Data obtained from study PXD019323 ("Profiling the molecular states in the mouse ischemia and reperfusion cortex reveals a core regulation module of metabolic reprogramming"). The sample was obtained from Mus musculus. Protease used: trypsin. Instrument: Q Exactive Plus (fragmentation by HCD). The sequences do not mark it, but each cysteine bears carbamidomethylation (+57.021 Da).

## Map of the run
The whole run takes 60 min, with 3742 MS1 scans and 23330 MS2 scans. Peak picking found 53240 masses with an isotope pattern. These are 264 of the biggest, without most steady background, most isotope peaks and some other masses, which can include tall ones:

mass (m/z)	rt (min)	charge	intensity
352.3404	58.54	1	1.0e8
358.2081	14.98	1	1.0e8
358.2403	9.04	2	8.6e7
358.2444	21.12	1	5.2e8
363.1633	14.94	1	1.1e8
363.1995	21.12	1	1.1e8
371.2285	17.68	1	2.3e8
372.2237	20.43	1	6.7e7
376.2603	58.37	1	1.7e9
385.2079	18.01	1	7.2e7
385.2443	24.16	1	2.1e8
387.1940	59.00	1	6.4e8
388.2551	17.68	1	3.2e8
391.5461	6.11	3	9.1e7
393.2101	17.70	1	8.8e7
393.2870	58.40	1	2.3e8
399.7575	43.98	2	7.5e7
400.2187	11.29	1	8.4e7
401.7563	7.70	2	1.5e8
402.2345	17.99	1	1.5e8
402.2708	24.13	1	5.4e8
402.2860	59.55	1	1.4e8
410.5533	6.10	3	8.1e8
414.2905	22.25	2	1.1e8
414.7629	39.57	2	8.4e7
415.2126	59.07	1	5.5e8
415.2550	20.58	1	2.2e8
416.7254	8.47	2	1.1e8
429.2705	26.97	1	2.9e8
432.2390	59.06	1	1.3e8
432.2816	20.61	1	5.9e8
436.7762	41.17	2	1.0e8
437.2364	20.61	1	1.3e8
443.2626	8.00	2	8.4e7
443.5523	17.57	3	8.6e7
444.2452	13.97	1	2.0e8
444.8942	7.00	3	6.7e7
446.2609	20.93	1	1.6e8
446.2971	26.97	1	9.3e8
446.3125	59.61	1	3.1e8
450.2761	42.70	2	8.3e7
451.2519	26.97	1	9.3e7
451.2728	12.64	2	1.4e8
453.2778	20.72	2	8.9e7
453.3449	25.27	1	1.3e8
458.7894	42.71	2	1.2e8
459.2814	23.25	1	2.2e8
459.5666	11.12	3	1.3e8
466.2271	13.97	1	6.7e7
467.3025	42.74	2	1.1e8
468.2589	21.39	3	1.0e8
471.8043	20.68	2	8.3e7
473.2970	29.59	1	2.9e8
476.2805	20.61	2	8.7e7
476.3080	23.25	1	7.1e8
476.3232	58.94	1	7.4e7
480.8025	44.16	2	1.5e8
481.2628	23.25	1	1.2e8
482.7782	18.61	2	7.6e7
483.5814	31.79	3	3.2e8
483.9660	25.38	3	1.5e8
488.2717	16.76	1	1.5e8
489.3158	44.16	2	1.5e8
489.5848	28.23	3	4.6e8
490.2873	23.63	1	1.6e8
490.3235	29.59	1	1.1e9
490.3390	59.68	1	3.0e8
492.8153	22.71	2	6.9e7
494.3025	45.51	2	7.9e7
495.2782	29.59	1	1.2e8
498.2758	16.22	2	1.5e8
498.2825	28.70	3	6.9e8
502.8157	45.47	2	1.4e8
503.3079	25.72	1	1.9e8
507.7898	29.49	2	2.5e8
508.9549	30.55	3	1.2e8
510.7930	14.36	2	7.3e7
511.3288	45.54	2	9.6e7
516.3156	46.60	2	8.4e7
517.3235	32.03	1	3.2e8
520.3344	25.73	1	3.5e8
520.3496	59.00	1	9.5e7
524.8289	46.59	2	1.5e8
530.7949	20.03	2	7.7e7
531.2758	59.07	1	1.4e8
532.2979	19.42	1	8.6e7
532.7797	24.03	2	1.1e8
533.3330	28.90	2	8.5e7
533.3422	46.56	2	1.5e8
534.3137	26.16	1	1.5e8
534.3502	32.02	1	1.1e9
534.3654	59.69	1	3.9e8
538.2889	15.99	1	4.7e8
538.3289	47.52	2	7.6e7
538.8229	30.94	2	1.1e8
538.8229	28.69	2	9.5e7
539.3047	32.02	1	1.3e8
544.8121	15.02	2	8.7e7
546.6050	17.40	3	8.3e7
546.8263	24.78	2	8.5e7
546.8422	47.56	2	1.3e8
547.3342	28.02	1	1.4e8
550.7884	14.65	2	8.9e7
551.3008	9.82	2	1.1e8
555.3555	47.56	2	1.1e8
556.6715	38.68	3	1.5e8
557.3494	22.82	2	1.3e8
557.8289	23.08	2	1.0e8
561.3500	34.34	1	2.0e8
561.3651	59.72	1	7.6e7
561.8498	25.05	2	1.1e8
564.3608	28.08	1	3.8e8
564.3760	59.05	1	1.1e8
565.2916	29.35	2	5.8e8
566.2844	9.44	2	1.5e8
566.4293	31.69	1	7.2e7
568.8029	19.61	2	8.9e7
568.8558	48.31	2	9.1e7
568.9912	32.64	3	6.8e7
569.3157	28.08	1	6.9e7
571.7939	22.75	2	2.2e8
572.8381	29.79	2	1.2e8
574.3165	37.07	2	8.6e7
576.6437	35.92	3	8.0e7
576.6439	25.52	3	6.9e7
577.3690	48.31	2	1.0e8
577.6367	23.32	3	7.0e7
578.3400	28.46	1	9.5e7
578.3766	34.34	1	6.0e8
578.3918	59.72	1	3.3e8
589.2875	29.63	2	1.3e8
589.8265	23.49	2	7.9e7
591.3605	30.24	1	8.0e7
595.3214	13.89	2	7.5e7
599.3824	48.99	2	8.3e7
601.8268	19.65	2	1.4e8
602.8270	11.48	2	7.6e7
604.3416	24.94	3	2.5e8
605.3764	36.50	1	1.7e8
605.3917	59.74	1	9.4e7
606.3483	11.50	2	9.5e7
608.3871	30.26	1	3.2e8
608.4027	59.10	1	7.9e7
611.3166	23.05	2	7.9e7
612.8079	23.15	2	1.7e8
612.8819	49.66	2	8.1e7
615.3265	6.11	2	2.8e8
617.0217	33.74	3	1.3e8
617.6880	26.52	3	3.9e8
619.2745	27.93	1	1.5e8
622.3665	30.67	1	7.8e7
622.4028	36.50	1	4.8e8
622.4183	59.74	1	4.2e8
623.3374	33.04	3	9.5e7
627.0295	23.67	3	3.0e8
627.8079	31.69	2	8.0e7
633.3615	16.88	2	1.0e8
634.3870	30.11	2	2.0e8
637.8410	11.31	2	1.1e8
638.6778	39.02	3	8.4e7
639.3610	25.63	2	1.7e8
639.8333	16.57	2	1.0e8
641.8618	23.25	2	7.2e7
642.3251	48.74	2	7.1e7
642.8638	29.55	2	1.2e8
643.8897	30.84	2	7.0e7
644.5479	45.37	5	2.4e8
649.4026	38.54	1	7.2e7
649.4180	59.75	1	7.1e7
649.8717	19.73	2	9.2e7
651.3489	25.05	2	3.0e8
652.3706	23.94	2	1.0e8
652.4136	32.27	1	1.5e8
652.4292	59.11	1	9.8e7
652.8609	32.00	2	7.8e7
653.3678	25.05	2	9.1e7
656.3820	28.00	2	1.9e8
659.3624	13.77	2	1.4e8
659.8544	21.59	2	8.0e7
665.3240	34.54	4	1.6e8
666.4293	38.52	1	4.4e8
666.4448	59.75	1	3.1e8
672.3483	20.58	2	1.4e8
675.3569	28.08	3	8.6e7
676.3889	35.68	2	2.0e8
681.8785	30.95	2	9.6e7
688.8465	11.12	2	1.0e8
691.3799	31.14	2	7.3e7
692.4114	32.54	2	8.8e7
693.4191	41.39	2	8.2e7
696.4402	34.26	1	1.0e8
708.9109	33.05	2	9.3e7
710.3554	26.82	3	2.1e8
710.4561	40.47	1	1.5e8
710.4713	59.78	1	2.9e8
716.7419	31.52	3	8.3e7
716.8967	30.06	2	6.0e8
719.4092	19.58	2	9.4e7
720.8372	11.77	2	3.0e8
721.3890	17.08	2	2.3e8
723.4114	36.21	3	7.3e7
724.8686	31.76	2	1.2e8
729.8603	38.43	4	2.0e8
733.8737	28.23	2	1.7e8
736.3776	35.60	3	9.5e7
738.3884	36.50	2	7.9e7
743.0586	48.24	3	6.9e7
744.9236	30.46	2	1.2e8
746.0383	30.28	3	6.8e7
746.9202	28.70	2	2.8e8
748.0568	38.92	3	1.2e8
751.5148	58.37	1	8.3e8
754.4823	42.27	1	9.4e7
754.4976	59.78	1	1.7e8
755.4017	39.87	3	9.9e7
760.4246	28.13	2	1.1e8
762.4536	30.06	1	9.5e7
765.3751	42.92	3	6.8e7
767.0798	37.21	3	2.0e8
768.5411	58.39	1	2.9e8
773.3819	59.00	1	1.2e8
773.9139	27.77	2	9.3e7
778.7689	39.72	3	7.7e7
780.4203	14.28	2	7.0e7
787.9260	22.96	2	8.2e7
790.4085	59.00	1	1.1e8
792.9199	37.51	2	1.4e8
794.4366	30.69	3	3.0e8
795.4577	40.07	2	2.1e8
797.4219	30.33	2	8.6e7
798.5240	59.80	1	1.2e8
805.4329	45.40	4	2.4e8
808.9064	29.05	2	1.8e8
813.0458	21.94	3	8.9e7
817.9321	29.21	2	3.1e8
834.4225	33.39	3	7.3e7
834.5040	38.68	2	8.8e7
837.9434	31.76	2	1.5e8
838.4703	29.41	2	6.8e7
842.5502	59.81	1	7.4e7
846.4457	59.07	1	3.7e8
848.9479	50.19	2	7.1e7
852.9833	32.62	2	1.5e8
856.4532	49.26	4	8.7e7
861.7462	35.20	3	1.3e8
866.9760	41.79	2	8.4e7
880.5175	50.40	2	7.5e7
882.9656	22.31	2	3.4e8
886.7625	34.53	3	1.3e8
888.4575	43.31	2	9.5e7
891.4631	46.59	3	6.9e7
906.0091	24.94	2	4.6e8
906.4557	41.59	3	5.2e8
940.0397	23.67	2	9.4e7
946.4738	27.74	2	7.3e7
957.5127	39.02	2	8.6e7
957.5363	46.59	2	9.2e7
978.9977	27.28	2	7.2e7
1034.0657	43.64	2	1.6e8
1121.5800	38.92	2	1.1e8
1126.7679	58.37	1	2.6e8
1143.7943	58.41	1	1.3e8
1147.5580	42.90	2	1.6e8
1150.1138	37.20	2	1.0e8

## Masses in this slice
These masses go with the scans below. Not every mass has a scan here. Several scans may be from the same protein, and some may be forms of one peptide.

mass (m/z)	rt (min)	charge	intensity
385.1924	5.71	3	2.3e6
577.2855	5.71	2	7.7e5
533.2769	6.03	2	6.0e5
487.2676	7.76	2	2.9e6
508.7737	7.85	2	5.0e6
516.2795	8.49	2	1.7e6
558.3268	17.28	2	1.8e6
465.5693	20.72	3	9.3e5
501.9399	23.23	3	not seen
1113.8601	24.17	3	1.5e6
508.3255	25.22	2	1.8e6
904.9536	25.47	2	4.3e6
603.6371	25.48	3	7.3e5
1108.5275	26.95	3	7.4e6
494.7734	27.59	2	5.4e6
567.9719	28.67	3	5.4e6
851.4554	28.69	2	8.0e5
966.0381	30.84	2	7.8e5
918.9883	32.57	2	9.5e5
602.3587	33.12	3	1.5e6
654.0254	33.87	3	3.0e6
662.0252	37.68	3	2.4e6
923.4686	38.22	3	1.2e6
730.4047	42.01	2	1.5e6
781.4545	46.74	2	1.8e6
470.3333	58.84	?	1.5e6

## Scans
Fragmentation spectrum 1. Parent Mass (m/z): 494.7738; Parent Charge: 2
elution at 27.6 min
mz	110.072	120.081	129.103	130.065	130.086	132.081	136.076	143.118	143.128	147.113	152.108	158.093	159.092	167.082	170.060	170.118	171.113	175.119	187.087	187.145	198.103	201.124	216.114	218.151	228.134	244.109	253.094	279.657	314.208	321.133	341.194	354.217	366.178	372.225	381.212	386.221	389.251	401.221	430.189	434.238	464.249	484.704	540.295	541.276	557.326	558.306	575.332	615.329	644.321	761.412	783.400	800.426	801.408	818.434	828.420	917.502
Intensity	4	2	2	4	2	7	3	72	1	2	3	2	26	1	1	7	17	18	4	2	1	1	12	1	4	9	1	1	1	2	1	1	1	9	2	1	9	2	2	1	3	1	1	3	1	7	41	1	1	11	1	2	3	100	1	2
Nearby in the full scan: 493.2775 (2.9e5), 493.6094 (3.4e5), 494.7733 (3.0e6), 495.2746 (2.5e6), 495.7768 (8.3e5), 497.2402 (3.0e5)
Top hit: AVGWWK[hydroxyisobutyryl]R
Probability correct: 90%
Other possibilities: nothing close
Source protein: ADP-ribosylation factor-like protein 6-interacting protein 1 (Arl6ip1, Q9JKW0)
What each peak is: {"143.118": "a2", "158.093": "y1-NH3", "159.092": "Imm-W", "171.113": "b2", "175.119": "y1", "216.114": "GW-CO internal", "228.134": "b3", "244.109": "GW internal", "372.225": "y2-NH3", "381.212": "y4++", "389.251": "y2", "401.221": "WK[hydroxyisobutyryl] internal", "430.189": "GWW internal", "557.326": "y3-H2O", "558.306": "y3-NH3", "575.332": "y3", "644.321": "GWWK[hydroxyisobutyryl] internal", "761.412": "y4", "801.408": "y5-NH3", "818.434": "y5", "917.502": "y6"}

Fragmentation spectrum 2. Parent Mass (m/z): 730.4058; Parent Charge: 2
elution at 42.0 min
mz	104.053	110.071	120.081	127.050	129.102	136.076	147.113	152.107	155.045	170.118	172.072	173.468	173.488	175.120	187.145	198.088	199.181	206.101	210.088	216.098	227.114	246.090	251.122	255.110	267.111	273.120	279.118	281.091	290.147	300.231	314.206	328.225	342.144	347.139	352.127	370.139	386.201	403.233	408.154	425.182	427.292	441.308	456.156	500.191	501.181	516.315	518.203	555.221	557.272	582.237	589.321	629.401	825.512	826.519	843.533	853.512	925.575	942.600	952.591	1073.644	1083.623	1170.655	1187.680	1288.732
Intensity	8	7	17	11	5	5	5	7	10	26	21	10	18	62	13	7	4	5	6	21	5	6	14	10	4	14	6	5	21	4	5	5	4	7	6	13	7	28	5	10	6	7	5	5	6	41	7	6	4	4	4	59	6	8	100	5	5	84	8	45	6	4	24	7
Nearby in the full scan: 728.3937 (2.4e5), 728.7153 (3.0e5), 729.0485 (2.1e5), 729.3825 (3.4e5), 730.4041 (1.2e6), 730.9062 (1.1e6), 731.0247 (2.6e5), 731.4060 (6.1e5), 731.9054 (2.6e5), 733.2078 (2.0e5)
Top hit: GNTNMVK[hydroxyisobutyryl]LLLDR
Probability correct: 90%
Other possibilities: nothing close
Source protein: Ankyrin-2 (Ank2, Q8C8R3)
What each peak is: {"104.053": "Imm-M", "155.045": "b2-NH3", "172.072": "b2", "175.120": "y1", "198.088": "NT-H2O internal", "216.098": "NT internal", "246.090": "NM internal", "255.110": "b3-H2O", "273.120": "b3", "290.147": "y2", "300.231": "K[hydroxyisobutyryl]L-CO internal", "314.206": "VK[hydroxyisobutyryl] internal", "328.225": "K[hydroxyisobutyryl]L internal", "347.139": "TNM internal", "370.139": "b4-NH3", "386.201": "y3-NH3", "403.233": "y3", "427.292": "VK[hydroxyisobutyryl]L internal", "441.308": "K[hydroxyisobutyryl]LL internal", "500.191": "b5-H2O", "501.181": "b5-NH3", "516.315": "y4", "518.203": "b5", "629.401": "y5", "843.533": "y6", "925.575": "y7-NH3", "942.600": "y7", "1073.644": "y8", "1170.655": "b10", "1187.680": "y9", "1288.732": "y10"}

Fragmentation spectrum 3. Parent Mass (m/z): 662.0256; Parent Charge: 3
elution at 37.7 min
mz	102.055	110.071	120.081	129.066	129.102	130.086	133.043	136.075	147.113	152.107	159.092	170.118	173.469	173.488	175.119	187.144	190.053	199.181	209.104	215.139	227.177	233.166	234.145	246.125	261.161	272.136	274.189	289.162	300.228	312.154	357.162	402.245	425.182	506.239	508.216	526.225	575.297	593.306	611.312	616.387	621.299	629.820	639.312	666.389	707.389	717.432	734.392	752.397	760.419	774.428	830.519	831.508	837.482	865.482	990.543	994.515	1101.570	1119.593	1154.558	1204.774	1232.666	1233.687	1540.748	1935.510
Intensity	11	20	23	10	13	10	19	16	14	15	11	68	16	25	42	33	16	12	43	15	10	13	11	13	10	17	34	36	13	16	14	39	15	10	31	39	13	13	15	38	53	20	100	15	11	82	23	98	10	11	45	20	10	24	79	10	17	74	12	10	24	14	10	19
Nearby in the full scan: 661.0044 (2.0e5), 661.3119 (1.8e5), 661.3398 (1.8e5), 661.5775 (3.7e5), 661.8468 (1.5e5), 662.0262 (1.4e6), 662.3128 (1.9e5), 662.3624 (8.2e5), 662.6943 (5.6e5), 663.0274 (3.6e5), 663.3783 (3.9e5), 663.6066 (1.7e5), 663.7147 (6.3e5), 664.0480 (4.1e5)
Top hit: HATDTILIECLTK[hydroxyisobutyryl]INR
Probability correct: 90%
Other possibilities: nothing close
Source protein: Ankyrin-2 (Ank2, Q8C8R3)
What each peak is: {"102.055": "Imm-E", "110.071": "Imm-H", "133.043": "Imm-C(cam)", "175.119": "y1", "187.144": "TI-CO internal", "199.181": "IL-CO internal", "209.104": "b2", "215.139": "TI internal", "227.177": "IL internal", "272.136": "y2-NH3", "289.162": "y2", "402.245": "y3", "425.182": "b4", "508.216": "b5-H2O", "526.225": "b5", "616.387": "y4", "621.299": "b6-H2O", "639.312": "b6", "717.432": "y5", "734.392": "b7-H2O", "752.397": "b7", "830.519": "y6", "837.482": "a8", "865.482": "b8", "990.543": "y7", "994.515": "b9", "1101.570": "y8-H2O", "1119.593": "y8", "1154.558": "b10", "1232.666": "y9"}

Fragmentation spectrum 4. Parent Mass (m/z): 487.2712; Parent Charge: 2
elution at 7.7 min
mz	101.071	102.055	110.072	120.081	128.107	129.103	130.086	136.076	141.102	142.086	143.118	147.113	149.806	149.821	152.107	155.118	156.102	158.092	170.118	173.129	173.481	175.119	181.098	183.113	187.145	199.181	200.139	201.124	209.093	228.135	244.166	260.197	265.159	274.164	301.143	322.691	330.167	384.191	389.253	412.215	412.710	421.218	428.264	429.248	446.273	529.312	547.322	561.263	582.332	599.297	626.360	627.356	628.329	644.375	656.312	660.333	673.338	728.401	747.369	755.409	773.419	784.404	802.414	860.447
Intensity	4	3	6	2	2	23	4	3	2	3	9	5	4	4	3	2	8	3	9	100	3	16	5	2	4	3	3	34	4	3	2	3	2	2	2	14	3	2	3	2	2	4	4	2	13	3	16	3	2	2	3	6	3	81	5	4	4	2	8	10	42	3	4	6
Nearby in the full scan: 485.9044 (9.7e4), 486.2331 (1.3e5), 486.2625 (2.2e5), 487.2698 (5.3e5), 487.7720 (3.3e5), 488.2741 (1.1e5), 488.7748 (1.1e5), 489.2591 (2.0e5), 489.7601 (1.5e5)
Top hit: TVEPTGK[hydroxyisobutyryl]R
Probability correct: 90%
Other possibilities: nothing close
Source protein: RNA-binding protein Ro60 (RO60, O08848)
What each peak is: {"102.055": "Imm-E", "158.092": "y1-NH3", "173.129": "a2", "175.119": "y1", "183.113": "b2-H2O", "201.124": "b2", "265.159": "y4-H2O++", "274.164": "y4++", "322.691": "y5++", "330.167": "b3", "389.253": "y2", "428.264": "y3-H2O", "429.248": "y3-NH3", "446.273": "y3", "529.312": "y4-H2O", "547.322": "y4", "626.360": "y5-H2O", "644.375": "y5", "755.409": "y6-H2O", "773.419": "y6"}

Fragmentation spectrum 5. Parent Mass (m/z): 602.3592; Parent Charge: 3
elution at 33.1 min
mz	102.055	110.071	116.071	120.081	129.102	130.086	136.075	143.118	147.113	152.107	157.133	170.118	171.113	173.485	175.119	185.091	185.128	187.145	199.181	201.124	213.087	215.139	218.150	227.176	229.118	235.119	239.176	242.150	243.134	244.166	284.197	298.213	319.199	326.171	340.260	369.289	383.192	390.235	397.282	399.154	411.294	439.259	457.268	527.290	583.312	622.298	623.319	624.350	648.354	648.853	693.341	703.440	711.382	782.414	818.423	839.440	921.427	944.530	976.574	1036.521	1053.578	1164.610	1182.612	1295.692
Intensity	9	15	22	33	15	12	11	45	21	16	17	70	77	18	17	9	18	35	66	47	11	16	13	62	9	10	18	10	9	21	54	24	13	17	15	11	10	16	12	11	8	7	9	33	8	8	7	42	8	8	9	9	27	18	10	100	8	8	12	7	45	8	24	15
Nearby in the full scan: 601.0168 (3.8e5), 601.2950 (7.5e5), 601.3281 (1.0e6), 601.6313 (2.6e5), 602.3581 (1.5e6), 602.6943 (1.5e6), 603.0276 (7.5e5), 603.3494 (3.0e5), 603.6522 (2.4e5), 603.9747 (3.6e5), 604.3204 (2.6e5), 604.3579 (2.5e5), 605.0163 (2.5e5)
Top hit: VALLLLEK[hydroxyisobutyryl]GASPHATAK
Probability correct: 90%
Other possibilities: nothing close
Source protein: Ankyrin-2 (Ank2, Q8C8R3)
What each peak is: {"102.055": "Imm-E", "110.071": "Imm-H", "129.102": "y1-H2O", "130.086": "y1-NH3", "143.118": "a2", "147.113": "y1", "157.133": "AL-CO internal", "171.113": "b2", "185.091": "SP internal", "185.128": "AL internal", "199.181": "LL-CO internal", "201.124": "y2-NH3", "215.139": "LE-CO internal", "218.150": "y2", "227.176": "LL internal", "235.119": "PH internal", "243.134": "LE internal", "284.197": "b3", "298.213": "ALL internal", "319.199": "y3", "340.260": "LLL internal", "369.289": "a4", "383.192": "y8-NH3++", "390.235": "y4", "397.282": "b4", "439.259": "LEK[hydroxyisobutyryl]-H2O internal", "457.268": "LEK[hydroxyisobutyryl] internal", "527.290": "y5", "624.350": "y6", "648.354": "y12++", "648.853": "y12++ iso1", "711.382": "y7", "782.414": "y8", "839.440": "y9", "1053.578": "y10", "1164.610": "y11-H2O", "1182.612": "y11", "1295.692": "y12"}

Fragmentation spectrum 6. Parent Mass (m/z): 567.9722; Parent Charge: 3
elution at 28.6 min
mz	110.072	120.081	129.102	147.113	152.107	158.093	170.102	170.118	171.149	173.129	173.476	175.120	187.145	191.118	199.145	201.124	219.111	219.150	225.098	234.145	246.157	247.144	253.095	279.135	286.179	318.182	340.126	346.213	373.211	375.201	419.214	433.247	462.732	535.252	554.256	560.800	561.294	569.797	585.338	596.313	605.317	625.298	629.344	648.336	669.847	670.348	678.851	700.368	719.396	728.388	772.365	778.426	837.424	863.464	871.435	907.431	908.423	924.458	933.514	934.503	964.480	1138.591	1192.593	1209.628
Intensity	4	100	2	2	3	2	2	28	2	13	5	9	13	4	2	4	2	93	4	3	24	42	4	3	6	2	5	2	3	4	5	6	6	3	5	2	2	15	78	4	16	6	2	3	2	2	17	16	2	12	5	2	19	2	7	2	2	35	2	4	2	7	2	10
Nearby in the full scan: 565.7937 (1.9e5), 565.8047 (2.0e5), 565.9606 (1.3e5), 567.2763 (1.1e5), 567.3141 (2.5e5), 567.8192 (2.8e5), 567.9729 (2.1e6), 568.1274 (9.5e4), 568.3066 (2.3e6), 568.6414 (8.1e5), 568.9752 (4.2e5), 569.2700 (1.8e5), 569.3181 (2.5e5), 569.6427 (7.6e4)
Top hit: FVVFAK[hydroxyisobutyryl]SHDPIEAR
Probability correct: 90%
Other possibilities: nothing close
Source protein: Ankyrin-2 (Ank2, Q8C8R3)
What each peak is: {"110.072": "Imm-H", "120.081": "Imm-F", "158.093": "y1-NH3", "171.149": "VV-CO internal", "175.120": "y1", "199.145": "VV internal", "219.150": "a2", "225.098": "SH internal", "246.157": "y2", "247.144": "b2", "253.095": "HD internal", "286.179": "AK[hydroxyisobutyryl] internal", "318.182": "VFA internal", "340.126": "SHD internal", "346.213": "b3", "373.211": "AK[hydroxyisobutyryl]S internal", "375.201": "y3", "419.214": "y7++", "433.247": "b7++", "462.732": "y8++", "554.256": "K[hydroxyisobutyryl]SHD internal", "569.797": "y9++", "585.338": "y5", "596.313": "y10-H2O++", "605.317": "y10++", "669.847": "y11-H2O++", "670.348": "y11-H2O++ iso1", "678.851": "y11++", "700.368": "y6", "728.388": "y12++", "837.424": "y7", "907.431": "y8-NH3", "924.458": "y8", "1138.591": "y9", "1192.593": "y10-NH3", "1209.628": "y10"}

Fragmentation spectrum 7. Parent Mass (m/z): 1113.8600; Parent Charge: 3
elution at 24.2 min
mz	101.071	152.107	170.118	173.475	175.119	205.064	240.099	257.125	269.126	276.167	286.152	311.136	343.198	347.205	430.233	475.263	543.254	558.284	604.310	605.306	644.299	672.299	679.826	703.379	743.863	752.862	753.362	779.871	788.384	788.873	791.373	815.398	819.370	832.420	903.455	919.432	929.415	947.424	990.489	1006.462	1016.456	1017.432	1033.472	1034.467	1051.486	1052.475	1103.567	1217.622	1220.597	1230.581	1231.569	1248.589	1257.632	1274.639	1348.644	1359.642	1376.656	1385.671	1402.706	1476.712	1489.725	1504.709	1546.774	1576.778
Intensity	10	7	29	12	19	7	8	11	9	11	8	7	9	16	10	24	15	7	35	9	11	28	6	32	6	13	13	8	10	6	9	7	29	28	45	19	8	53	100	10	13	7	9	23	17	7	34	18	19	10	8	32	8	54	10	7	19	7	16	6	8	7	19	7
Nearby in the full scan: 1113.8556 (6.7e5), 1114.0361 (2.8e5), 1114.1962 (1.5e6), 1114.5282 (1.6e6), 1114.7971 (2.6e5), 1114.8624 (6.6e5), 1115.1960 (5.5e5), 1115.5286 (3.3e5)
Top hit: EREQEFQSK[hydroxyisobutyryl]QQAAM[Oxidation]GSQGNLSAEVEQATR
Probability correct: 90%
Other possibilities: nothing close
Source protein: V-type proton ATPase subunit G 2 (Atp6v1g2, Q9WTT4)
What each peak is: {"101.071": "Imm-Q", "175.119": "y1", "205.064": "M[Oxidation]G internal", "257.125": "QQ internal", "269.126": "b2-NH3", "276.167": "y2", "286.152": "b2", "343.198": "K[hydroxyisobutyryl]Q internal", "347.205": "y3", "430.233": "QSK[hydroxyisobutyryl] internal", "475.263": "y4", "543.254": "b4", "604.310": "y5", "644.299": "a5", "672.299": "b5", "679.826": "b10-H2O++", "703.379": "y6", "743.863": "b11-H2O++", "752.862": "b11++", "753.362": "b11++ iso1", "779.871": "b12-NH3++", "788.384": "b12++", "791.373": "a6", "815.398": "y7-NH3", "819.370": "b6", "832.420": "y7", "903.455": "y8", "919.432": "a7", "929.415": "b7-H2O", "947.424": "b7", "990.489": "y9", "1006.462": "a8", "1016.456": "b8-H2O", "1017.432": "b8-NH3", "1033.472": "b17++", "1034.467": "b8", "1103.567": "y10", "1217.622": "y11", "1220.597": "a9", "1230.581": "b9-H2O", "1231.569": "b9-NH3", "1248.589": "b9", "1257.632": "y12-NH3", "1274.639": "y12", "1359.642": "b10-NH3", "1376.656": "b10", "1385.671": "y13-NH3", "1402.706": "y13", "1476.712": "a11", "1489.725": "y14", "1504.709": "b11", "1546.774": "y15"}

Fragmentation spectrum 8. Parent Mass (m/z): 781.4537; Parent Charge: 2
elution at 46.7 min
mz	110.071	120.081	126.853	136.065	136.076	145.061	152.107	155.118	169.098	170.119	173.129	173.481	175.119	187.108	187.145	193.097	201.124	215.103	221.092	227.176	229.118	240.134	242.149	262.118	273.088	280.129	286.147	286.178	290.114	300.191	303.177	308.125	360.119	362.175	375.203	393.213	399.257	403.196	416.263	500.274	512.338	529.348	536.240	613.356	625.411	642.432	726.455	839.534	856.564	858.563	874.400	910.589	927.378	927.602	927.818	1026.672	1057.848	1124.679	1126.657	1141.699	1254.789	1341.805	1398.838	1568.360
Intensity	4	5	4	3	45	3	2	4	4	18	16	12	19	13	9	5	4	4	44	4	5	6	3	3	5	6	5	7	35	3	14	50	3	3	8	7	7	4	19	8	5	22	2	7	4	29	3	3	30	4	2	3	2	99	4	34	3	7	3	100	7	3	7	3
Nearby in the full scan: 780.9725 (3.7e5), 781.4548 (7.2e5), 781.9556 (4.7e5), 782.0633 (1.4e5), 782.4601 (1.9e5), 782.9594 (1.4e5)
Top hit: YGSLDVAK[hydroxyisobutyryl]LLLQR
Probability correct: 90%
Other possibilities: nothing close
Source protein: Ankyrin-2 (Ank2, Q8C8R3)
What each peak is: {"136.076": "Imm-Y", "145.061": "GS internal", "173.129": "SL-CO internal", "175.119": "y1", "187.108": "DV-CO internal", "193.097": "a2", "201.124": "SL internal", "215.103": "DV internal", "221.092": "b2", "227.176": "LL internal", "229.118": "LD internal", "242.149": "LQ internal", "280.129": "a3", "286.178": "AK[hydroxyisobutyryl] internal", "290.114": "b3-H2O", "303.177": "y2", "308.125": "b3", "403.196": "b4-H2O", "416.263": "y3", "500.274": "DVAK[hydroxyisobutyryl] internal", "529.348": "y4", "536.240": "b5", "625.411": "y5-NH3", "642.432": "y5", "839.534": "y6-NH3", "856.564": "y6", "927.602": "y7", "1026.672": "y8", "1124.679": "y9-NH3", "1141.699": "y9", "1254.789": "y10", "1341.805": "y11", "1398.838": "y12"}

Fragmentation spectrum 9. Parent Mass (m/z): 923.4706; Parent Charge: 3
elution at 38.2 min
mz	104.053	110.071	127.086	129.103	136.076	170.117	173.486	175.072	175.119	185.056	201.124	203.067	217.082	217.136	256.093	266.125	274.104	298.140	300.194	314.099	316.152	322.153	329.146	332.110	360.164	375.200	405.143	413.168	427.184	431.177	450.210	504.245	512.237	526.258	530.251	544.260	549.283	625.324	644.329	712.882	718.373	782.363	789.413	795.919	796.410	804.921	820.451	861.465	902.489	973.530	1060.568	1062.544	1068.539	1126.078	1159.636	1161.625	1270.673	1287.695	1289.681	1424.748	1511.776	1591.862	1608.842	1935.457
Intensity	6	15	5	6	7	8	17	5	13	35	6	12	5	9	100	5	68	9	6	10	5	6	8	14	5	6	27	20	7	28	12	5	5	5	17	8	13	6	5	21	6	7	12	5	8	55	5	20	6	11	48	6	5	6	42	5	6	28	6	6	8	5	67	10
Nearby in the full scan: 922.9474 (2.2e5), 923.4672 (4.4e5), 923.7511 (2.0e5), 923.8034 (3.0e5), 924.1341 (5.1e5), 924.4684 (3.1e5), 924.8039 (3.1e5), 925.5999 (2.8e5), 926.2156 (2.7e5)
Top hit: DSAMIDDTVVIPSHQVSALAK[hydroxyisobutyryl]EAER
Probability correct: 90%
Other possibilities: nothing close
Source protein: Ankyrin-2 (Ank2, Q8C8R3)
What each peak is: {"104.053": "Imm-M", "110.071": "Imm-H", "175.072": "a2", "175.119": "y1", "185.056": "b2-H2O", "201.124": "TV internal", "203.067": "b2", "217.082": "DT internal", "256.093": "b3-H2O", "266.125": "HQ internal", "274.104": "b3", "298.140": "DTV-H2O internal", "300.194": "TVV internal", "314.099": "DDT-H2O internal", "316.152": "DTV internal", "322.153": "PSH internal", "332.110": "DDT internal", "375.200": "y3", "405.143": "b4", "431.177": "DDTV internal", "450.210": "PSHQ internal", "504.245": "y4", "544.260": "K[hydroxyisobutyryl]EAE internal", "549.283": "PSHQV internal", "712.882": "y12++", "718.373": "y5", "789.413": "y6", "795.919": "y14-H2O++", "796.410": "y14-NH3++", "804.921": "y14++", "861.465": "y15++", "902.489": "y7", "973.530": "y8", "1060.568": "y9", "1126.078": "y20++", "1159.636": "y10", "1270.673": "y11-NH3", "1287.695": "y11", "1424.748": "y12", "1511.776": "y13", "1608.842": "y14"}

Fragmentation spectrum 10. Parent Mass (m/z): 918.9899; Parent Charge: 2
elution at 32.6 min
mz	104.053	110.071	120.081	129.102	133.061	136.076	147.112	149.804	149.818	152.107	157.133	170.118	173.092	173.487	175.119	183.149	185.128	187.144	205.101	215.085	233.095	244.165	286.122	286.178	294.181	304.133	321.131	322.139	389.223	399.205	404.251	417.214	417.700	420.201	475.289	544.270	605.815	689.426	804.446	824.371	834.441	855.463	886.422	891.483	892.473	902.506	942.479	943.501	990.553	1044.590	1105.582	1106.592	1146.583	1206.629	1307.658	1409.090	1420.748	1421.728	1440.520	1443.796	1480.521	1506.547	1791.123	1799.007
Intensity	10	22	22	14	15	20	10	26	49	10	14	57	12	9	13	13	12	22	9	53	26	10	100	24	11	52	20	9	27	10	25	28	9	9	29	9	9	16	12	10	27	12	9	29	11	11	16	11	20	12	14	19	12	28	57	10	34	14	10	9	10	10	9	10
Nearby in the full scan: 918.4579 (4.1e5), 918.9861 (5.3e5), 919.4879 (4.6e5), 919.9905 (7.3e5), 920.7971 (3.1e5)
Top hit: MTAILTTDVSDK[hydroxyisobutyryl]AGSLK
Probability correct: 90%
Other possibilities: nothing close
Source protein: Ankyrin-2 (Ank2, Q8C8R3)
What each peak is: {"104.053": "Imm-M", "129.102": "y1-H2O", "147.112": "y1", "157.133": "AI-CO internal", "173.092": "TA internal", "185.128": "AI internal", "205.101": "a2", "215.085": "b2-H2O", "233.095": "b2", "286.122": "b3-H2O", "286.178": "K[hydroxyisobutyryl]A internal", "304.133": "b3", "389.223": "a4", "399.205": "b4-H2O", "404.251": "y4", "417.214": "b4", "475.289": "y5", "689.426": "y6", "804.446": "y7", "891.483": "y8", "990.553": "y9", "1105.582": "y10", "1206.629": "y11", "1307.658": "y12", "1420.748": "y13"}

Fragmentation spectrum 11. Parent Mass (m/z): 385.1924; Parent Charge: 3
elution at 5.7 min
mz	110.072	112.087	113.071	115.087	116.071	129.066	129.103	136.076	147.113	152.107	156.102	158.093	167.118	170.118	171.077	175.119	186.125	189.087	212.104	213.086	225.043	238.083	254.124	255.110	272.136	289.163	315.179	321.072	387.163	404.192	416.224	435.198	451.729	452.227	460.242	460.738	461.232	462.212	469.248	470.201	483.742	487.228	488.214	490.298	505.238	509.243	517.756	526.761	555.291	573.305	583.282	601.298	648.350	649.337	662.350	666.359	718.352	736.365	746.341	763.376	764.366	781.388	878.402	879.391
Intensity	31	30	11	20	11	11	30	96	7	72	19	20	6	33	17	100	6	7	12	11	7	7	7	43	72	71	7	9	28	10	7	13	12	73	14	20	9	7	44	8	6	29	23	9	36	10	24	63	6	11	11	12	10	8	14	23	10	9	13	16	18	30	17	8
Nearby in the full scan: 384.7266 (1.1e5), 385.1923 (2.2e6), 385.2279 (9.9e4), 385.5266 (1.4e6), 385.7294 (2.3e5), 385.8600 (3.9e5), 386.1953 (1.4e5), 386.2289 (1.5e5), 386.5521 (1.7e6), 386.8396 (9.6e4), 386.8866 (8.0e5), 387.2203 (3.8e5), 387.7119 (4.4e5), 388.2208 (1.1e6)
Top hit: TDRDK[hydroxyisobutyryl]YNR
Probability correct: 90%
Other possibilities: nothing close
Source protein: Ubiquitin-conjugating enzyme E2 D3 (Ube2d3, P61079) (or a close relative)
What each peak is: {"112.087": "Imm-R-NH3", "136.076": "Imm-Y", "158.093": "y1-NH3", "175.119": "y1", "189.087": "a2", "272.136": "y2-NH3", "289.163": "y2", "387.163": "DRD internal", "435.198": "y3-NH3", "452.227": "y3", "460.242": "y6-H2O++", "460.738": "y6-NH3++", "469.248": "y6++", "470.201": "b4-H2O", "488.214": "b4", "517.756": "y7-H2O++", "526.761": "y7++", "601.298": "DRDK[hydroxyisobutyryl] internal", "648.350": "y4-H2O", "649.337": "y4-NH3", "666.359": "y4", "763.376": "y5-H2O", "764.366": "y5-NH3", "781.388": "y5"}

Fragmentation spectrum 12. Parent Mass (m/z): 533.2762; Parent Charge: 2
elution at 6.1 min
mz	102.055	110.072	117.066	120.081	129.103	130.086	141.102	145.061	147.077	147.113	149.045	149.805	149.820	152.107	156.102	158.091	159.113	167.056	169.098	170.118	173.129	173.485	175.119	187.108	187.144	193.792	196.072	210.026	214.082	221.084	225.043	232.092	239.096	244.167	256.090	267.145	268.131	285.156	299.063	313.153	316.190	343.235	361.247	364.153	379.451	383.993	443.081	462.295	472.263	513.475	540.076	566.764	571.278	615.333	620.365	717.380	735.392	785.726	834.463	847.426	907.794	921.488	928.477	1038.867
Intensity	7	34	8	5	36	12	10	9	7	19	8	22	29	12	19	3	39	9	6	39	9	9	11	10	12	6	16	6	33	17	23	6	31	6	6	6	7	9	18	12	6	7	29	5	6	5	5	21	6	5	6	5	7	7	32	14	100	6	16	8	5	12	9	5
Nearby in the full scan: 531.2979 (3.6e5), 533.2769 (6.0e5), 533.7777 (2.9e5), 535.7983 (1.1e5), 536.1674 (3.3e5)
Top hit: GSSVDSATK[hydroxyisobutyryl]K
Probability correct: 90%
Other possibilities: nothing close
Source protein: Ankyrin-2 (Ank2, Q8C8R3)
What each peak is: {"117.066": "a2", "129.103": "y1-H2O", "130.086": "y1-NH3", "145.061": "b2", "147.113": "y1", "214.082": "b3-H2O", "232.092": "b3", "313.153": "b4-H2O", "343.235": "y2-H2O", "361.247": "y2", "462.295": "y3", "620.365": "y5", "717.380": "y6-H2O", "735.392": "y6", "834.463": "y7", "921.488": "y8"}

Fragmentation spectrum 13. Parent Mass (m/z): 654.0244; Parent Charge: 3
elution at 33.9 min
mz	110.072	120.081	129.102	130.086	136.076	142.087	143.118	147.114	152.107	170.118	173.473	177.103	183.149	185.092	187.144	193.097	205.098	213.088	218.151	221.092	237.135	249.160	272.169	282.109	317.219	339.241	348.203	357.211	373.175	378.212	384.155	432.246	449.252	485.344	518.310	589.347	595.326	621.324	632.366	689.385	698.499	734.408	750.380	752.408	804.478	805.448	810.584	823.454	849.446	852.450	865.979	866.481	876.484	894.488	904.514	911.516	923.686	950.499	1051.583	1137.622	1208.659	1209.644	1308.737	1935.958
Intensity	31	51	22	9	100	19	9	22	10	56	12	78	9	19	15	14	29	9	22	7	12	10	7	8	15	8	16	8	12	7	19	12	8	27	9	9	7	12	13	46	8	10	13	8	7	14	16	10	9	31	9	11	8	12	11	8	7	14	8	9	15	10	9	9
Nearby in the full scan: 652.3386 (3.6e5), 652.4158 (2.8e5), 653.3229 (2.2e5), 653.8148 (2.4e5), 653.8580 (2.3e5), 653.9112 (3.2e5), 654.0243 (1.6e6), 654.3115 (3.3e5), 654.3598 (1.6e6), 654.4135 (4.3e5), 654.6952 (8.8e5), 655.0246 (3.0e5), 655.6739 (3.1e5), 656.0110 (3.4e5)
Top hit: GFTPLHVAAK[hydroxyisobutyryl]YGSLDVAK
Probability correct: 90%
Other possibilities: nothing close
Source protein: Ankyrin-2 (Ank2, Q8C8R3)
What each peak is: {"110.072": "Imm-H", "120.081": "Imm-F", "129.102": "y1-H2O", "130.086": "y1-NH3", "136.076": "Imm-Y", "147.114": "y1", "177.103": "a2", "193.097": "YG-CO internal", "205.098": "b2", "218.151": "y2", "221.092": "YG internal", "237.135": "HV internal", "317.219": "y3", "348.203": "PLH internal", "373.175": "GSLD internal", "432.246": "y4", "449.252": "TPLH internal", "518.310": "PLHVA internal", "589.347": "PLHVAA internal", "632.366": "y6", "689.385": "y7", "734.408": "b7-H2O", "752.408": "b7", "823.454": "b8", "852.450": "y8", "876.484": "b9-H2O", "894.488": "b9", "1137.622": "y10", "1208.659": "y11"}

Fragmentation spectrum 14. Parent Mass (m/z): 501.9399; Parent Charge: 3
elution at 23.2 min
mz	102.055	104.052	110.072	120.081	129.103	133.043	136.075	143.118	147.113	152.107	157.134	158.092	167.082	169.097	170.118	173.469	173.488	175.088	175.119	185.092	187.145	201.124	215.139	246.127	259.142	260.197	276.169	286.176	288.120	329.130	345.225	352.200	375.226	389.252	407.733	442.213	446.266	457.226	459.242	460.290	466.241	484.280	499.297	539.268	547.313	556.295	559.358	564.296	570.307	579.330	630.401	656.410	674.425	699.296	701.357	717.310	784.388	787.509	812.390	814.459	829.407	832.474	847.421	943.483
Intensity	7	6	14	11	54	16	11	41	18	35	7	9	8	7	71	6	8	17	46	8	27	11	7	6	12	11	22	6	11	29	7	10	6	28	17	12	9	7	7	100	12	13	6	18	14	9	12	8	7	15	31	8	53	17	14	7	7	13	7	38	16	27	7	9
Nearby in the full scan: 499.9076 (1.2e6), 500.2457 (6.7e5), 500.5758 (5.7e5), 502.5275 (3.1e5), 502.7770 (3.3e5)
Top hit: EMKPACIK[hydroxyisobutyryl]ALTR
Probability correct: 90%
Other possibilities: nothing close
Source protein: Mitochondrial Rho GTPase 1 (Rhot1, Q8BG51)
What each peak is: {"102.055": "a1", "104.052": "Imm-M", "133.043": "Imm-C(cam)", "158.092": "y1-NH3", "175.119": "y1", "259.142": "y2-NH3", "276.169": "y2", "286.176": "ALT internal", "329.130": "PAC internal", "389.252": "y3", "442.213": "PACI internal", "457.226": "KPAC internal", "460.290": "y4", "539.268": "b5-H2O", "656.410": "y5-H2O", "674.425": "y5", "699.296": "b6-H2O", "717.310": "b6", "787.509": "y6", "812.390": "b7-H2O"}

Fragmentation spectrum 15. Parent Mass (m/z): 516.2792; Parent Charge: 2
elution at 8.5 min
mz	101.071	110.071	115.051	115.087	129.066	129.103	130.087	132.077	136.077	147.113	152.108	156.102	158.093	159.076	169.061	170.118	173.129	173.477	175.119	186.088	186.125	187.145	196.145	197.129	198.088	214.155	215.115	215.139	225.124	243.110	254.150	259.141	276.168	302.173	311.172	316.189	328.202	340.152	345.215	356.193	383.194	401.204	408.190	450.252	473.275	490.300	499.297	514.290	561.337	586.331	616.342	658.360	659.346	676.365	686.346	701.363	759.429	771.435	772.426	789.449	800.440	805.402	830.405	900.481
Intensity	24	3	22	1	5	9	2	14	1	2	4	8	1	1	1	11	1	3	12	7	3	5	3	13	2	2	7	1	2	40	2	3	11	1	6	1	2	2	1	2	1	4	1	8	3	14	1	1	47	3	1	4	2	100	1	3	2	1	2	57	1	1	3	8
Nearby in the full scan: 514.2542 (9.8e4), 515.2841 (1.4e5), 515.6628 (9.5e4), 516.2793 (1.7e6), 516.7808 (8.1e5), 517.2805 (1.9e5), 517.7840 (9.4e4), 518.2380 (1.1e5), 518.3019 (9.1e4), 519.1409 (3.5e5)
Top hit: GGQIDAK[hydroxyisobutyryl]TR
Probability correct: 90%
Other possibilities: nothing close
Source protein: Ankyrin-2 (Ank2, Q8C8R3)
What each peak is: {"101.071": "Imm-Q", "115.051": "b2", "158.093": "y1-NH3", "175.119": "y1", "186.088": "GQ internal", "215.115": "a3", "243.110": "b3", "259.141": "y2-NH3", "276.168": "y2", "316.189": "K[hydroxyisobutyryl]T internal", "328.202": "a4", "356.193": "b4", "401.204": "DAK[hydroxyisobutyryl] internal", "450.252": "y7-H2O++", "473.275": "y3-NH3", "490.300": "y3", "514.290": "IDAK[hydroxyisobutyryl] internal", "561.337": "y4", "658.360": "y5-H2O", "676.365": "y5", "771.435": "y6-H2O", "772.426": "y6-NH3", "789.449": "y6", "900.481": "y7-NH3"}

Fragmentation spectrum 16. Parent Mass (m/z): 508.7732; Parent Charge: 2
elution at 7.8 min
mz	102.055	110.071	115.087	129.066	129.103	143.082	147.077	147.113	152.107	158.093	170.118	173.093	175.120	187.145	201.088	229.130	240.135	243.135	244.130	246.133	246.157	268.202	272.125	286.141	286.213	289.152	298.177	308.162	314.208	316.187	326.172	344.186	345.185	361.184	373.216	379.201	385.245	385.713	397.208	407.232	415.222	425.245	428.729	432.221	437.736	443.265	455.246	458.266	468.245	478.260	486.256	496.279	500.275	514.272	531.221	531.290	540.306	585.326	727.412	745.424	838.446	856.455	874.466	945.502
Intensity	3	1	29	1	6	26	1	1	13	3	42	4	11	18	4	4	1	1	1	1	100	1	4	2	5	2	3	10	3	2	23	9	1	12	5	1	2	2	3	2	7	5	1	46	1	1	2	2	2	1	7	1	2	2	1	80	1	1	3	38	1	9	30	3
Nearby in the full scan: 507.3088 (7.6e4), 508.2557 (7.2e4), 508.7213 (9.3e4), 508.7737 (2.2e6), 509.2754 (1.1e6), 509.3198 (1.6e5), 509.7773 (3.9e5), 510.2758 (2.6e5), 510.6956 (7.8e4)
Top hit: AAEK[hydroxyisobutyryl]VADAR
Probability correct: 90%
Other possibilities: nothing close
Source protein: V-type proton ATPase subunit G 2 (Atp6v1g2, Q9WTT4)
What each peak is: {"102.055": "Imm-E", "115.087": "a2", "143.082": "b2", "158.093": "y1-NH3", "173.093": "AE-CO internal", "175.120": "y1", "201.088": "AE internal", "229.130": "y2-NH3", "244.130": "a3", "246.157": "y2", "272.125": "b3", "286.141": "VAD internal", "286.213": "K[hydroxyisobutyryl]V-CO internal", "314.208": "K[hydroxyisobutyryl]V internal", "361.184": "y3", "373.216": "y6++", "385.245": "K[hydroxyisobutyryl]VA internal", "397.208": "AEK[hydroxyisobutyryl]-H2O internal", "415.222": "AEK[hydroxyisobutyryl] internal", "428.729": "y7-H2O++", "432.221": "y4", "437.736": "y7++", "458.266": "a4", "468.245": "b4-H2O", "486.256": "b4", "500.275": "K[hydroxyisobutyryl]VAD internal", "531.290": "y5", "585.326": "b5", "727.412": "y6-H2O", "745.424": "y6", "856.455": "y7-H2O", "874.466": "y7", "945.502": "y8"}

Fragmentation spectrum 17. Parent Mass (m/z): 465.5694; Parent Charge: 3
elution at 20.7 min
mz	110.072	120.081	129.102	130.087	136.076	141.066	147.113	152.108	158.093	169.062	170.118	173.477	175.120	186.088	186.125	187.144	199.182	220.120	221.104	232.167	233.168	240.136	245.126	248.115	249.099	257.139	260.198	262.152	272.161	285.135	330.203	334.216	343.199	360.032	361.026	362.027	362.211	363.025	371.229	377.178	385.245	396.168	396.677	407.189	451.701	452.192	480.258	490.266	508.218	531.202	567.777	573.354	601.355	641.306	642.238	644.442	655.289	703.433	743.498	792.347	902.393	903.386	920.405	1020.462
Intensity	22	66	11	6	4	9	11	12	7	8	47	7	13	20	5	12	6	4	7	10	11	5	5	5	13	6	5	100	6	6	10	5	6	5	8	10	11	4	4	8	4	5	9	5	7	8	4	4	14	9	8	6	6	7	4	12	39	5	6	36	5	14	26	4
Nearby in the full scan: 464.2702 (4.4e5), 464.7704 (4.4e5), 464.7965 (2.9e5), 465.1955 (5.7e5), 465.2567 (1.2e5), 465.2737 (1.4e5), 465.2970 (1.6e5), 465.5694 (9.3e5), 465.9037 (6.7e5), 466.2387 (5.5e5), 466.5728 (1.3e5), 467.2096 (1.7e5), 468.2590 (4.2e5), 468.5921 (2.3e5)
Top hit: IFK[hydroxyisobutyryl]QHFMDSR
Probability correct: 90%
Other possibilities: nothing close
Source protein: Mitochondrial Rho GTPase 1 (Rhot1, Q8BG51)
What each peak is: {"110.072": "Imm-H", "120.081": "Imm-F", "158.093": "y1-NH3", "175.120": "y1", "233.168": "a2", "245.126": "y2-NH3", "257.139": "HF-CO internal", "262.152": "y2", "285.135": "HF internal", "334.216": "FK[hydroxyisobutyryl]-CO internal", "343.199": "K[hydroxyisobutyryl]Q internal", "362.211": "FK[hydroxyisobutyryl] internal", "377.178": "y3", "396.677": "y6++", "451.701": "y7-H2O++", "452.192": "y7-NH3++", "480.258": "K[hydroxyisobutyryl]QH internal", "490.266": "FK[hydroxyisobutyryl]Q internal", "508.218": "y4", "531.202": "HFMD internal", "567.777": "y8++", "641.306": "y9++", "655.289": "y5", "792.347": "y6", "902.393": "y7-H2O", "903.386": "y7-NH3", "920.405": "y7"}

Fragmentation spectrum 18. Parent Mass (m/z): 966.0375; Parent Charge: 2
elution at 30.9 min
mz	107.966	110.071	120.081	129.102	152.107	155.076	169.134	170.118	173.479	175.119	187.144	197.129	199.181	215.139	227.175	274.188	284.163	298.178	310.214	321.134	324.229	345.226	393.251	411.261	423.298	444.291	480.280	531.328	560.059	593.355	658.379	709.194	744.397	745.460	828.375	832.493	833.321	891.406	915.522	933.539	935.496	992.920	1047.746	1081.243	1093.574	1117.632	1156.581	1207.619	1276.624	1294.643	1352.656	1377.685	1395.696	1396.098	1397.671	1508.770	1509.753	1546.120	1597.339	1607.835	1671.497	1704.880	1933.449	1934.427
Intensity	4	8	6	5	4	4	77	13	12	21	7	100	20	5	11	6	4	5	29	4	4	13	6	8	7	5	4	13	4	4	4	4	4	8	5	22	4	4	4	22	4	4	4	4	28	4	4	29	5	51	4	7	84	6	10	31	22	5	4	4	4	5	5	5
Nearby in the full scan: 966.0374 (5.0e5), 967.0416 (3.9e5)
Top hit: LIPVITSNCTSK[hydroxyisobutyryl]SVAVR
Probability correct: 90%
Other possibilities: nothing close
Source protein: CLIP-associating protein 1 (Clasp1, Q80TV8)
What each peak is: {"169.134": "PV-CO internal", "175.119": "y1", "187.144": "IT-CO internal", "197.129": "PV internal", "199.181": "a2", "215.139": "IT internal", "227.175": "b2", "274.188": "y2", "310.214": "IPV internal", "324.229": "b3", "345.226": "y3", "411.261": "PVIT internal", "423.298": "b4", "444.291": "y4", "531.328": "y5", "744.397": "b13++", "745.460": "y6", "832.493": "y7", "915.522": "y8-H2O", "933.539": "y8", "1093.574": "y9", "1207.619": "y10", "1276.624": "y11-H2O", "1294.643": "y11", "1377.685": "y12-H2O", "1395.696": "y12", "1508.770": "y13", "1607.835": "y14", "1704.880": "y15"}

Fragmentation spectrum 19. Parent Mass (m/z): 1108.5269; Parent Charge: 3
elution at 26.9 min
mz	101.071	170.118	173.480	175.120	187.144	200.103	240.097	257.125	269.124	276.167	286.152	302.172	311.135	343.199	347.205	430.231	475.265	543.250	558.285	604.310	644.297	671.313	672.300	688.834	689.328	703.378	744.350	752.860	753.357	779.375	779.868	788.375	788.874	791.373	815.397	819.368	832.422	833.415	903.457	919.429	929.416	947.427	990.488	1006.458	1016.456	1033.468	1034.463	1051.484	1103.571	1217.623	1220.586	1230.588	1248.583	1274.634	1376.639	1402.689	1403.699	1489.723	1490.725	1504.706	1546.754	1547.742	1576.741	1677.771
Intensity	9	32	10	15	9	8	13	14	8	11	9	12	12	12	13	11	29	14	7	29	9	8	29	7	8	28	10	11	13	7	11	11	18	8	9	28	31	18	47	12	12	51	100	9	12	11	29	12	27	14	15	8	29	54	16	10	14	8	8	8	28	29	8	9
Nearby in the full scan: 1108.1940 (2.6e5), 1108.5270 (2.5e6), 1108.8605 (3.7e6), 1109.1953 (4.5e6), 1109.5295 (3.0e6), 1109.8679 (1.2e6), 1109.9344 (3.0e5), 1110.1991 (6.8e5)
Relative to scan 7, the neutral mass is about 16.00 Da lighter. Recurring here: that scan's y8, y9, y10, y11, y12, y13, y14 and y15.
Top hit: EREQEFQSK[hydroxyisobutyryl]QQAAMGSQGNLSAEVEQATR
Probability correct: 90%
Other possibilities: nothing close
Source protein: V-type proton ATPase subunit G 2 (Atp6v1g2, Q9WTT4)
What each peak is: {"101.071": "Imm-Q", "175.120": "y1", "200.103": "QA internal", "257.125": "QQ internal", "269.124": "b2-NH3", "276.167": "y2", "286.152": "b2", "302.172": "SK[hydroxyisobutyryl] internal", "343.199": "K[hydroxyisobutyryl]Q internal", "347.205": "y3", "430.231": "QSK[hydroxyisobutyryl] internal", "475.265": "y4", "543.250": "b4", "604.310": "y5", "672.300": "b5", "688.834": "b10++", "703.378": "y6", "744.350": "b11-NH3++", "752.860": "b11++", "753.357": "b11++ iso1", "779.375": "b12-H2O++", "779.868": "b12-NH3++", "788.375": "b12++", "788.874": "b12++ iso1", "791.373": "a6", "815.397": "y7-NH3", "819.368": "b6", "832.422": "y7", "903.457": "y8", "919.429": "a7", "929.416": "b7-H2O", "947.427": "b7", "990.488": "y9", "1006.458": "a8", "1016.456": "b8-H2O", "1034.463": "b8", "1103.571": "y10", "1217.623": "y11", "1230.588": "b9-H2O", "1248.583": "b9", "1274.634": "y12", "1376.639": "b10", "1402.689": "y13", "1403.699": "y13 iso1", "1489.723": "y14", "1490.725": "y14 iso1", "1504.706": "b11", "1546.754": "y15", "1677.771": "y16"}

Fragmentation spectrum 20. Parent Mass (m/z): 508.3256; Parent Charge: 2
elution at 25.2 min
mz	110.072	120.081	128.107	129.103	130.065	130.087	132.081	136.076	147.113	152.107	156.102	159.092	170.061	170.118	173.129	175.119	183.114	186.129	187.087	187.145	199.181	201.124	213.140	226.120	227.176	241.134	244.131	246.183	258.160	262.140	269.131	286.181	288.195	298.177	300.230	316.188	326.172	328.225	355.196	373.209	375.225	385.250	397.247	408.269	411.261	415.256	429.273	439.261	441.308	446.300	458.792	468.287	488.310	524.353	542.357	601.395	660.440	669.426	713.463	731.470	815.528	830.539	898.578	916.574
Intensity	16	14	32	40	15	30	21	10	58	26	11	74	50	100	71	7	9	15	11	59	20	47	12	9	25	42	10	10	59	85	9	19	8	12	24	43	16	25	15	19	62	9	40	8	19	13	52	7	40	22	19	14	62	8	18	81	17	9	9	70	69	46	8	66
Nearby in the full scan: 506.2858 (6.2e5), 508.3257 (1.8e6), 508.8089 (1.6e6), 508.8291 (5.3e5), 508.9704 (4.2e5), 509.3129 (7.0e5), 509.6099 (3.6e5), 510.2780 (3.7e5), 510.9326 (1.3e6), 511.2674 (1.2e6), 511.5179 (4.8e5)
Top hit: VTK[hydroxyisobutyryl]LLLDK
Probability correct: 90%
Other possibilities: nothing close
Source protein: Ankyrin-2 (Ank2, Q8C8R3)
What each peak is: {"129.103": "y1-H2O", "130.087": "y1-NH3", "147.113": "y1", "173.129": "a2", "183.114": "b2-H2O", "201.124": "b2", "244.131": "y2-H2O", "262.140": "y2", "375.225": "y3", "397.247": "b3-H2O", "408.269": "y6++", "411.261": "TK[hydroxyisobutyryl]L-H2O internal", "415.256": "b3", "429.273": "TK[hydroxyisobutyryl]L internal", "441.308": "K[hydroxyisobutyryl]LL internal", "458.792": "y7++", "488.310": "y4", "542.357": "TK[hydroxyisobutyryl]LL internal", "601.395": "y5", "815.528": "y6", "916.574": "y7"}

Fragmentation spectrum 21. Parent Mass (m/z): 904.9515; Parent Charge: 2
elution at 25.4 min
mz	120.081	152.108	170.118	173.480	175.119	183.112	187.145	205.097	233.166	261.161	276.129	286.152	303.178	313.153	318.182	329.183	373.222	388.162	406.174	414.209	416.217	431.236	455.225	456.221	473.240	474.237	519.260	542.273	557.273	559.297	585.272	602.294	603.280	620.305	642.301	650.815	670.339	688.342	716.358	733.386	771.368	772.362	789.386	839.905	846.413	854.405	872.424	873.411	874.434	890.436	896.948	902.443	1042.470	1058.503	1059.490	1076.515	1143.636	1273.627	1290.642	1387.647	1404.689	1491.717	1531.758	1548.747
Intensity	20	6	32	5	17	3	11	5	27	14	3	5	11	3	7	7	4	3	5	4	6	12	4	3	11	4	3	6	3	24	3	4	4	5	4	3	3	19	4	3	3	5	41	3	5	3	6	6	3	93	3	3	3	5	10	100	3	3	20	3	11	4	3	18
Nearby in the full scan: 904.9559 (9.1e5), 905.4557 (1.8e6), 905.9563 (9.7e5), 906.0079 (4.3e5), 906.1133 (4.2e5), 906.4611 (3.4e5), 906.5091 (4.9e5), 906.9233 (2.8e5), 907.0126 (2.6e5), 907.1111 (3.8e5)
Top hit: IFGSNK[hydroxyisobutyryl]WTTEQQQR
Probability correct: 90%
Other possibilities: nothing close
Source protein: ADP-ribosylation factor-like protein 6-interacting protein 1 (Arl6ip1, Q9JKW0)
What each peak is: {"120.081": "Imm-F", "175.119": "y1", "205.097": "FG internal", "233.166": "a2", "261.161": "b2", "286.152": "y2-NH3", "303.178": "y2", "318.182": "b3", "329.183": "NK[hydroxyisobutyryl] internal", "406.174": "FGSN internal", "414.209": "y3-NH3", "416.217": "SNK[hydroxyisobutyryl] internal", "431.236": "y3", "473.240": "GSNK[hydroxyisobutyryl] internal", "519.260": "b5", "542.273": "y4-NH3", "559.297": "y4", "602.294": "SNK[hydroxyisobutyryl]W internal", "688.342": "y5", "716.358": "b6-NH3", "733.386": "b6", "772.362": "y6-NH3", "789.386": "y6", "839.905": "y13-NH3++", "872.424": "y7-H2O", "873.411": "y7-NH3", "890.436": "y7", "902.443": "b7-NH3", "1058.503": "y8-H2O", "1059.490": "y8-NH3", "1076.515": "y8", "1273.627": "y9-NH3", "1290.642": "y9", "1404.689": "y10", "1491.717": "y11", "1548.747": "y12"}

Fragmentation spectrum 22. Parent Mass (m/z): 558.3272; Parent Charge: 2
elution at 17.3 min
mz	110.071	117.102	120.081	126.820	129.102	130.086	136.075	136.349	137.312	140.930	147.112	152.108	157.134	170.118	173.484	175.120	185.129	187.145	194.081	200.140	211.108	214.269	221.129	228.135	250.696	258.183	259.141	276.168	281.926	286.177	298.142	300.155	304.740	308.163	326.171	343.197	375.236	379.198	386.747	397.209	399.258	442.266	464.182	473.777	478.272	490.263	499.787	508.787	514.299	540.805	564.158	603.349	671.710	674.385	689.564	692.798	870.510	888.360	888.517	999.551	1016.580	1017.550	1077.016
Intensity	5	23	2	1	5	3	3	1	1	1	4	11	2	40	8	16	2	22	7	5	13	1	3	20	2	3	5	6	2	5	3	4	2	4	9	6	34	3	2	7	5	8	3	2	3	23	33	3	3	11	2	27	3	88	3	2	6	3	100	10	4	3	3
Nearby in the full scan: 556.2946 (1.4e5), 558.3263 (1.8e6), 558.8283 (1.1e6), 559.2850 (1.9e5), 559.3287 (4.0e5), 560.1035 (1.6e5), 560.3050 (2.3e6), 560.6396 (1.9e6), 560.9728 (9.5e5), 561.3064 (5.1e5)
Top hit: VQK[hydroxyisobutyryl]ALDVTR
Probability correct: 90%
Other possibilities: nothing close
Source protein: CLIP-associating protein 1 (Clasp1, Q80TV8)
What each peak is: {"157.134": "AL-CO internal", "175.120": "y1", "185.129": "AL internal", "200.140": "a2", "211.108": "b2-NH3", "228.135": "b2", "258.183": "K[hydroxyisobutyryl]A-CO internal", "259.141": "y2-NH3", "276.168": "y2", "286.177": "K[hydroxyisobutyryl]A internal", "300.155": "ALD internal", "343.197": "QK[hydroxyisobutyryl] internal", "375.236": "y3", "399.258": "K[hydroxyisobutyryl]AL internal", "442.266": "b3", "490.263": "y4", "499.787": "y8-H2O++", "508.787": "y8++", "603.349": "y5", "674.385": "y6", "870.510": "y7-H2O", "888.517": "y7", "999.551": "y8-NH3", "1016.580": "y8"}

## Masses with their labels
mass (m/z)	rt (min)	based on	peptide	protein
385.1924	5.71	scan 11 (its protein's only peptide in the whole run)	TDRDK[hydroxyisobutyryl]YNR	Ube2d3 (or a close relative) (rests on one peptide)
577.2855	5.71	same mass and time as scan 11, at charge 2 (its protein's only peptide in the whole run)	TDRDK[hydroxyisobutyryl]YNR	Ube2d3 (or a close relative) (rests on one peptide)
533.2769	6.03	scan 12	GSSVDSATK[hydroxyisobutyryl]K	Ank2
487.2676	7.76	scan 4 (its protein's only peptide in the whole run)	TVEPTGK[hydroxyisobutyryl]R	RO60 (rests on one peptide)
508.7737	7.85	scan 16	AAEK[hydroxyisobutyryl]VADAR	Atp6v1g2
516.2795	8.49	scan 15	GGQIDAK[hydroxyisobutyryl]TR	Ank2
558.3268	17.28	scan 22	VQK[hydroxyisobutyryl]ALDVTR	Clasp1
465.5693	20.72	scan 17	IFK[hydroxyisobutyryl]QHFMDSR	Rhot1
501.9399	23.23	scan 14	EMKPACIK[hydroxyisobutyryl]ALTR	Rhot1
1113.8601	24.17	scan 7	EREQEFQSK[hydroxyisobutyryl]QQAAM[Oxidation]GSQGNLSAEVEQATR	Atp6v1g2
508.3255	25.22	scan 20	VTK[hydroxyisobutyryl]LLLDK	Ank2
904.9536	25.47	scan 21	IFGSNK[hydroxyisobutyryl]WTTEQQQR	Arl6ip1
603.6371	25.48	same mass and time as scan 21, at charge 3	IFGSNK[hydroxyisobutyryl]WTTEQQQR	Arl6ip1
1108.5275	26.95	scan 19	EREQEFQSK[hydroxyisobutyryl]QQAAMGSQGNLSAEVEQATR	Atp6v1g2
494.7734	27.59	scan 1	AVGWWK[hydroxyisobutyryl]R	Arl6ip1
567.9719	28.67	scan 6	FVVFAK[hydroxyisobutyryl]SHDPIEAR	Ank2
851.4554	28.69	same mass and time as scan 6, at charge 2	FVVFAK[hydroxyisobutyryl]SHDPIEAR	Ank2
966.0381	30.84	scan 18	LIPVITSNCTSK[hydroxyisobutyryl]SVAVR	Clasp1
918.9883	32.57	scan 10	MTAILTTDVSDK[hydroxyisobutyryl]AGSLK	Ank2
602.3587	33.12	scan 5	VALLLLEK[hydroxyisobutyryl]GASPHATAK	Ank2
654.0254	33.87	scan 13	GFTPLHVAAK[hydroxyisobutyryl]YGSLDVAK	Ank2
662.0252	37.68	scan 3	HATDTILIECLTK[hydroxyisobutyryl]INR	Ank2
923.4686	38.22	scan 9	DSAMIDDTVVIPSHQVSALAK[hydroxyisobutyryl]EAER	Ank2
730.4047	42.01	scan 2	GNTNMVK[hydroxyisobutyryl]LLLDR	Ank2
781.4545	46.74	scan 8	YGSLDVAK[hydroxyisobutyryl]LLLQR	Ank2
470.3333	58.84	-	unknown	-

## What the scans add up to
- Scans 1 and 21: 2 peptides of ADP-ribosylation factor-like protein 6-interacting protein 1 (Arl6ip1, Q9JKW0). These scans cover residues 91-104 and 119-125 of its 203 residues.
- Scans 2, 3, 5, 6, 8, 9, 10, 12, 13, 15 and 20: 11 peptides of Ankyrin-2 (Ank2, Q8C8R3). These scans cover residues 87-96, 277-297, 380-387, 563-585, 611-627, 918-942, 1297-1310, 1484-1500 and 3580-3595 of its 3898 residues.
- Scans 7, 16 and 19: 2 peptides of V-type proton ATPase subunit G 2 (Atp6v1g2, Q9WTT4). These scans cover residues 18-26 and 50-78 of its 118 residues.
- Scans 14 and 17: 2 peptides of Mitochondrial Rho GTPase 1 (Rhot1, Q8BG51). These scans cover residues 193-204 and 523-532 of its 631 residues.
- Scans 18 and 22: 2 peptides of CLIP-associating protein 1 (Clasp1, Q80TV8). These scans cover residues 445-461 and 956-964 of its 1535 residues.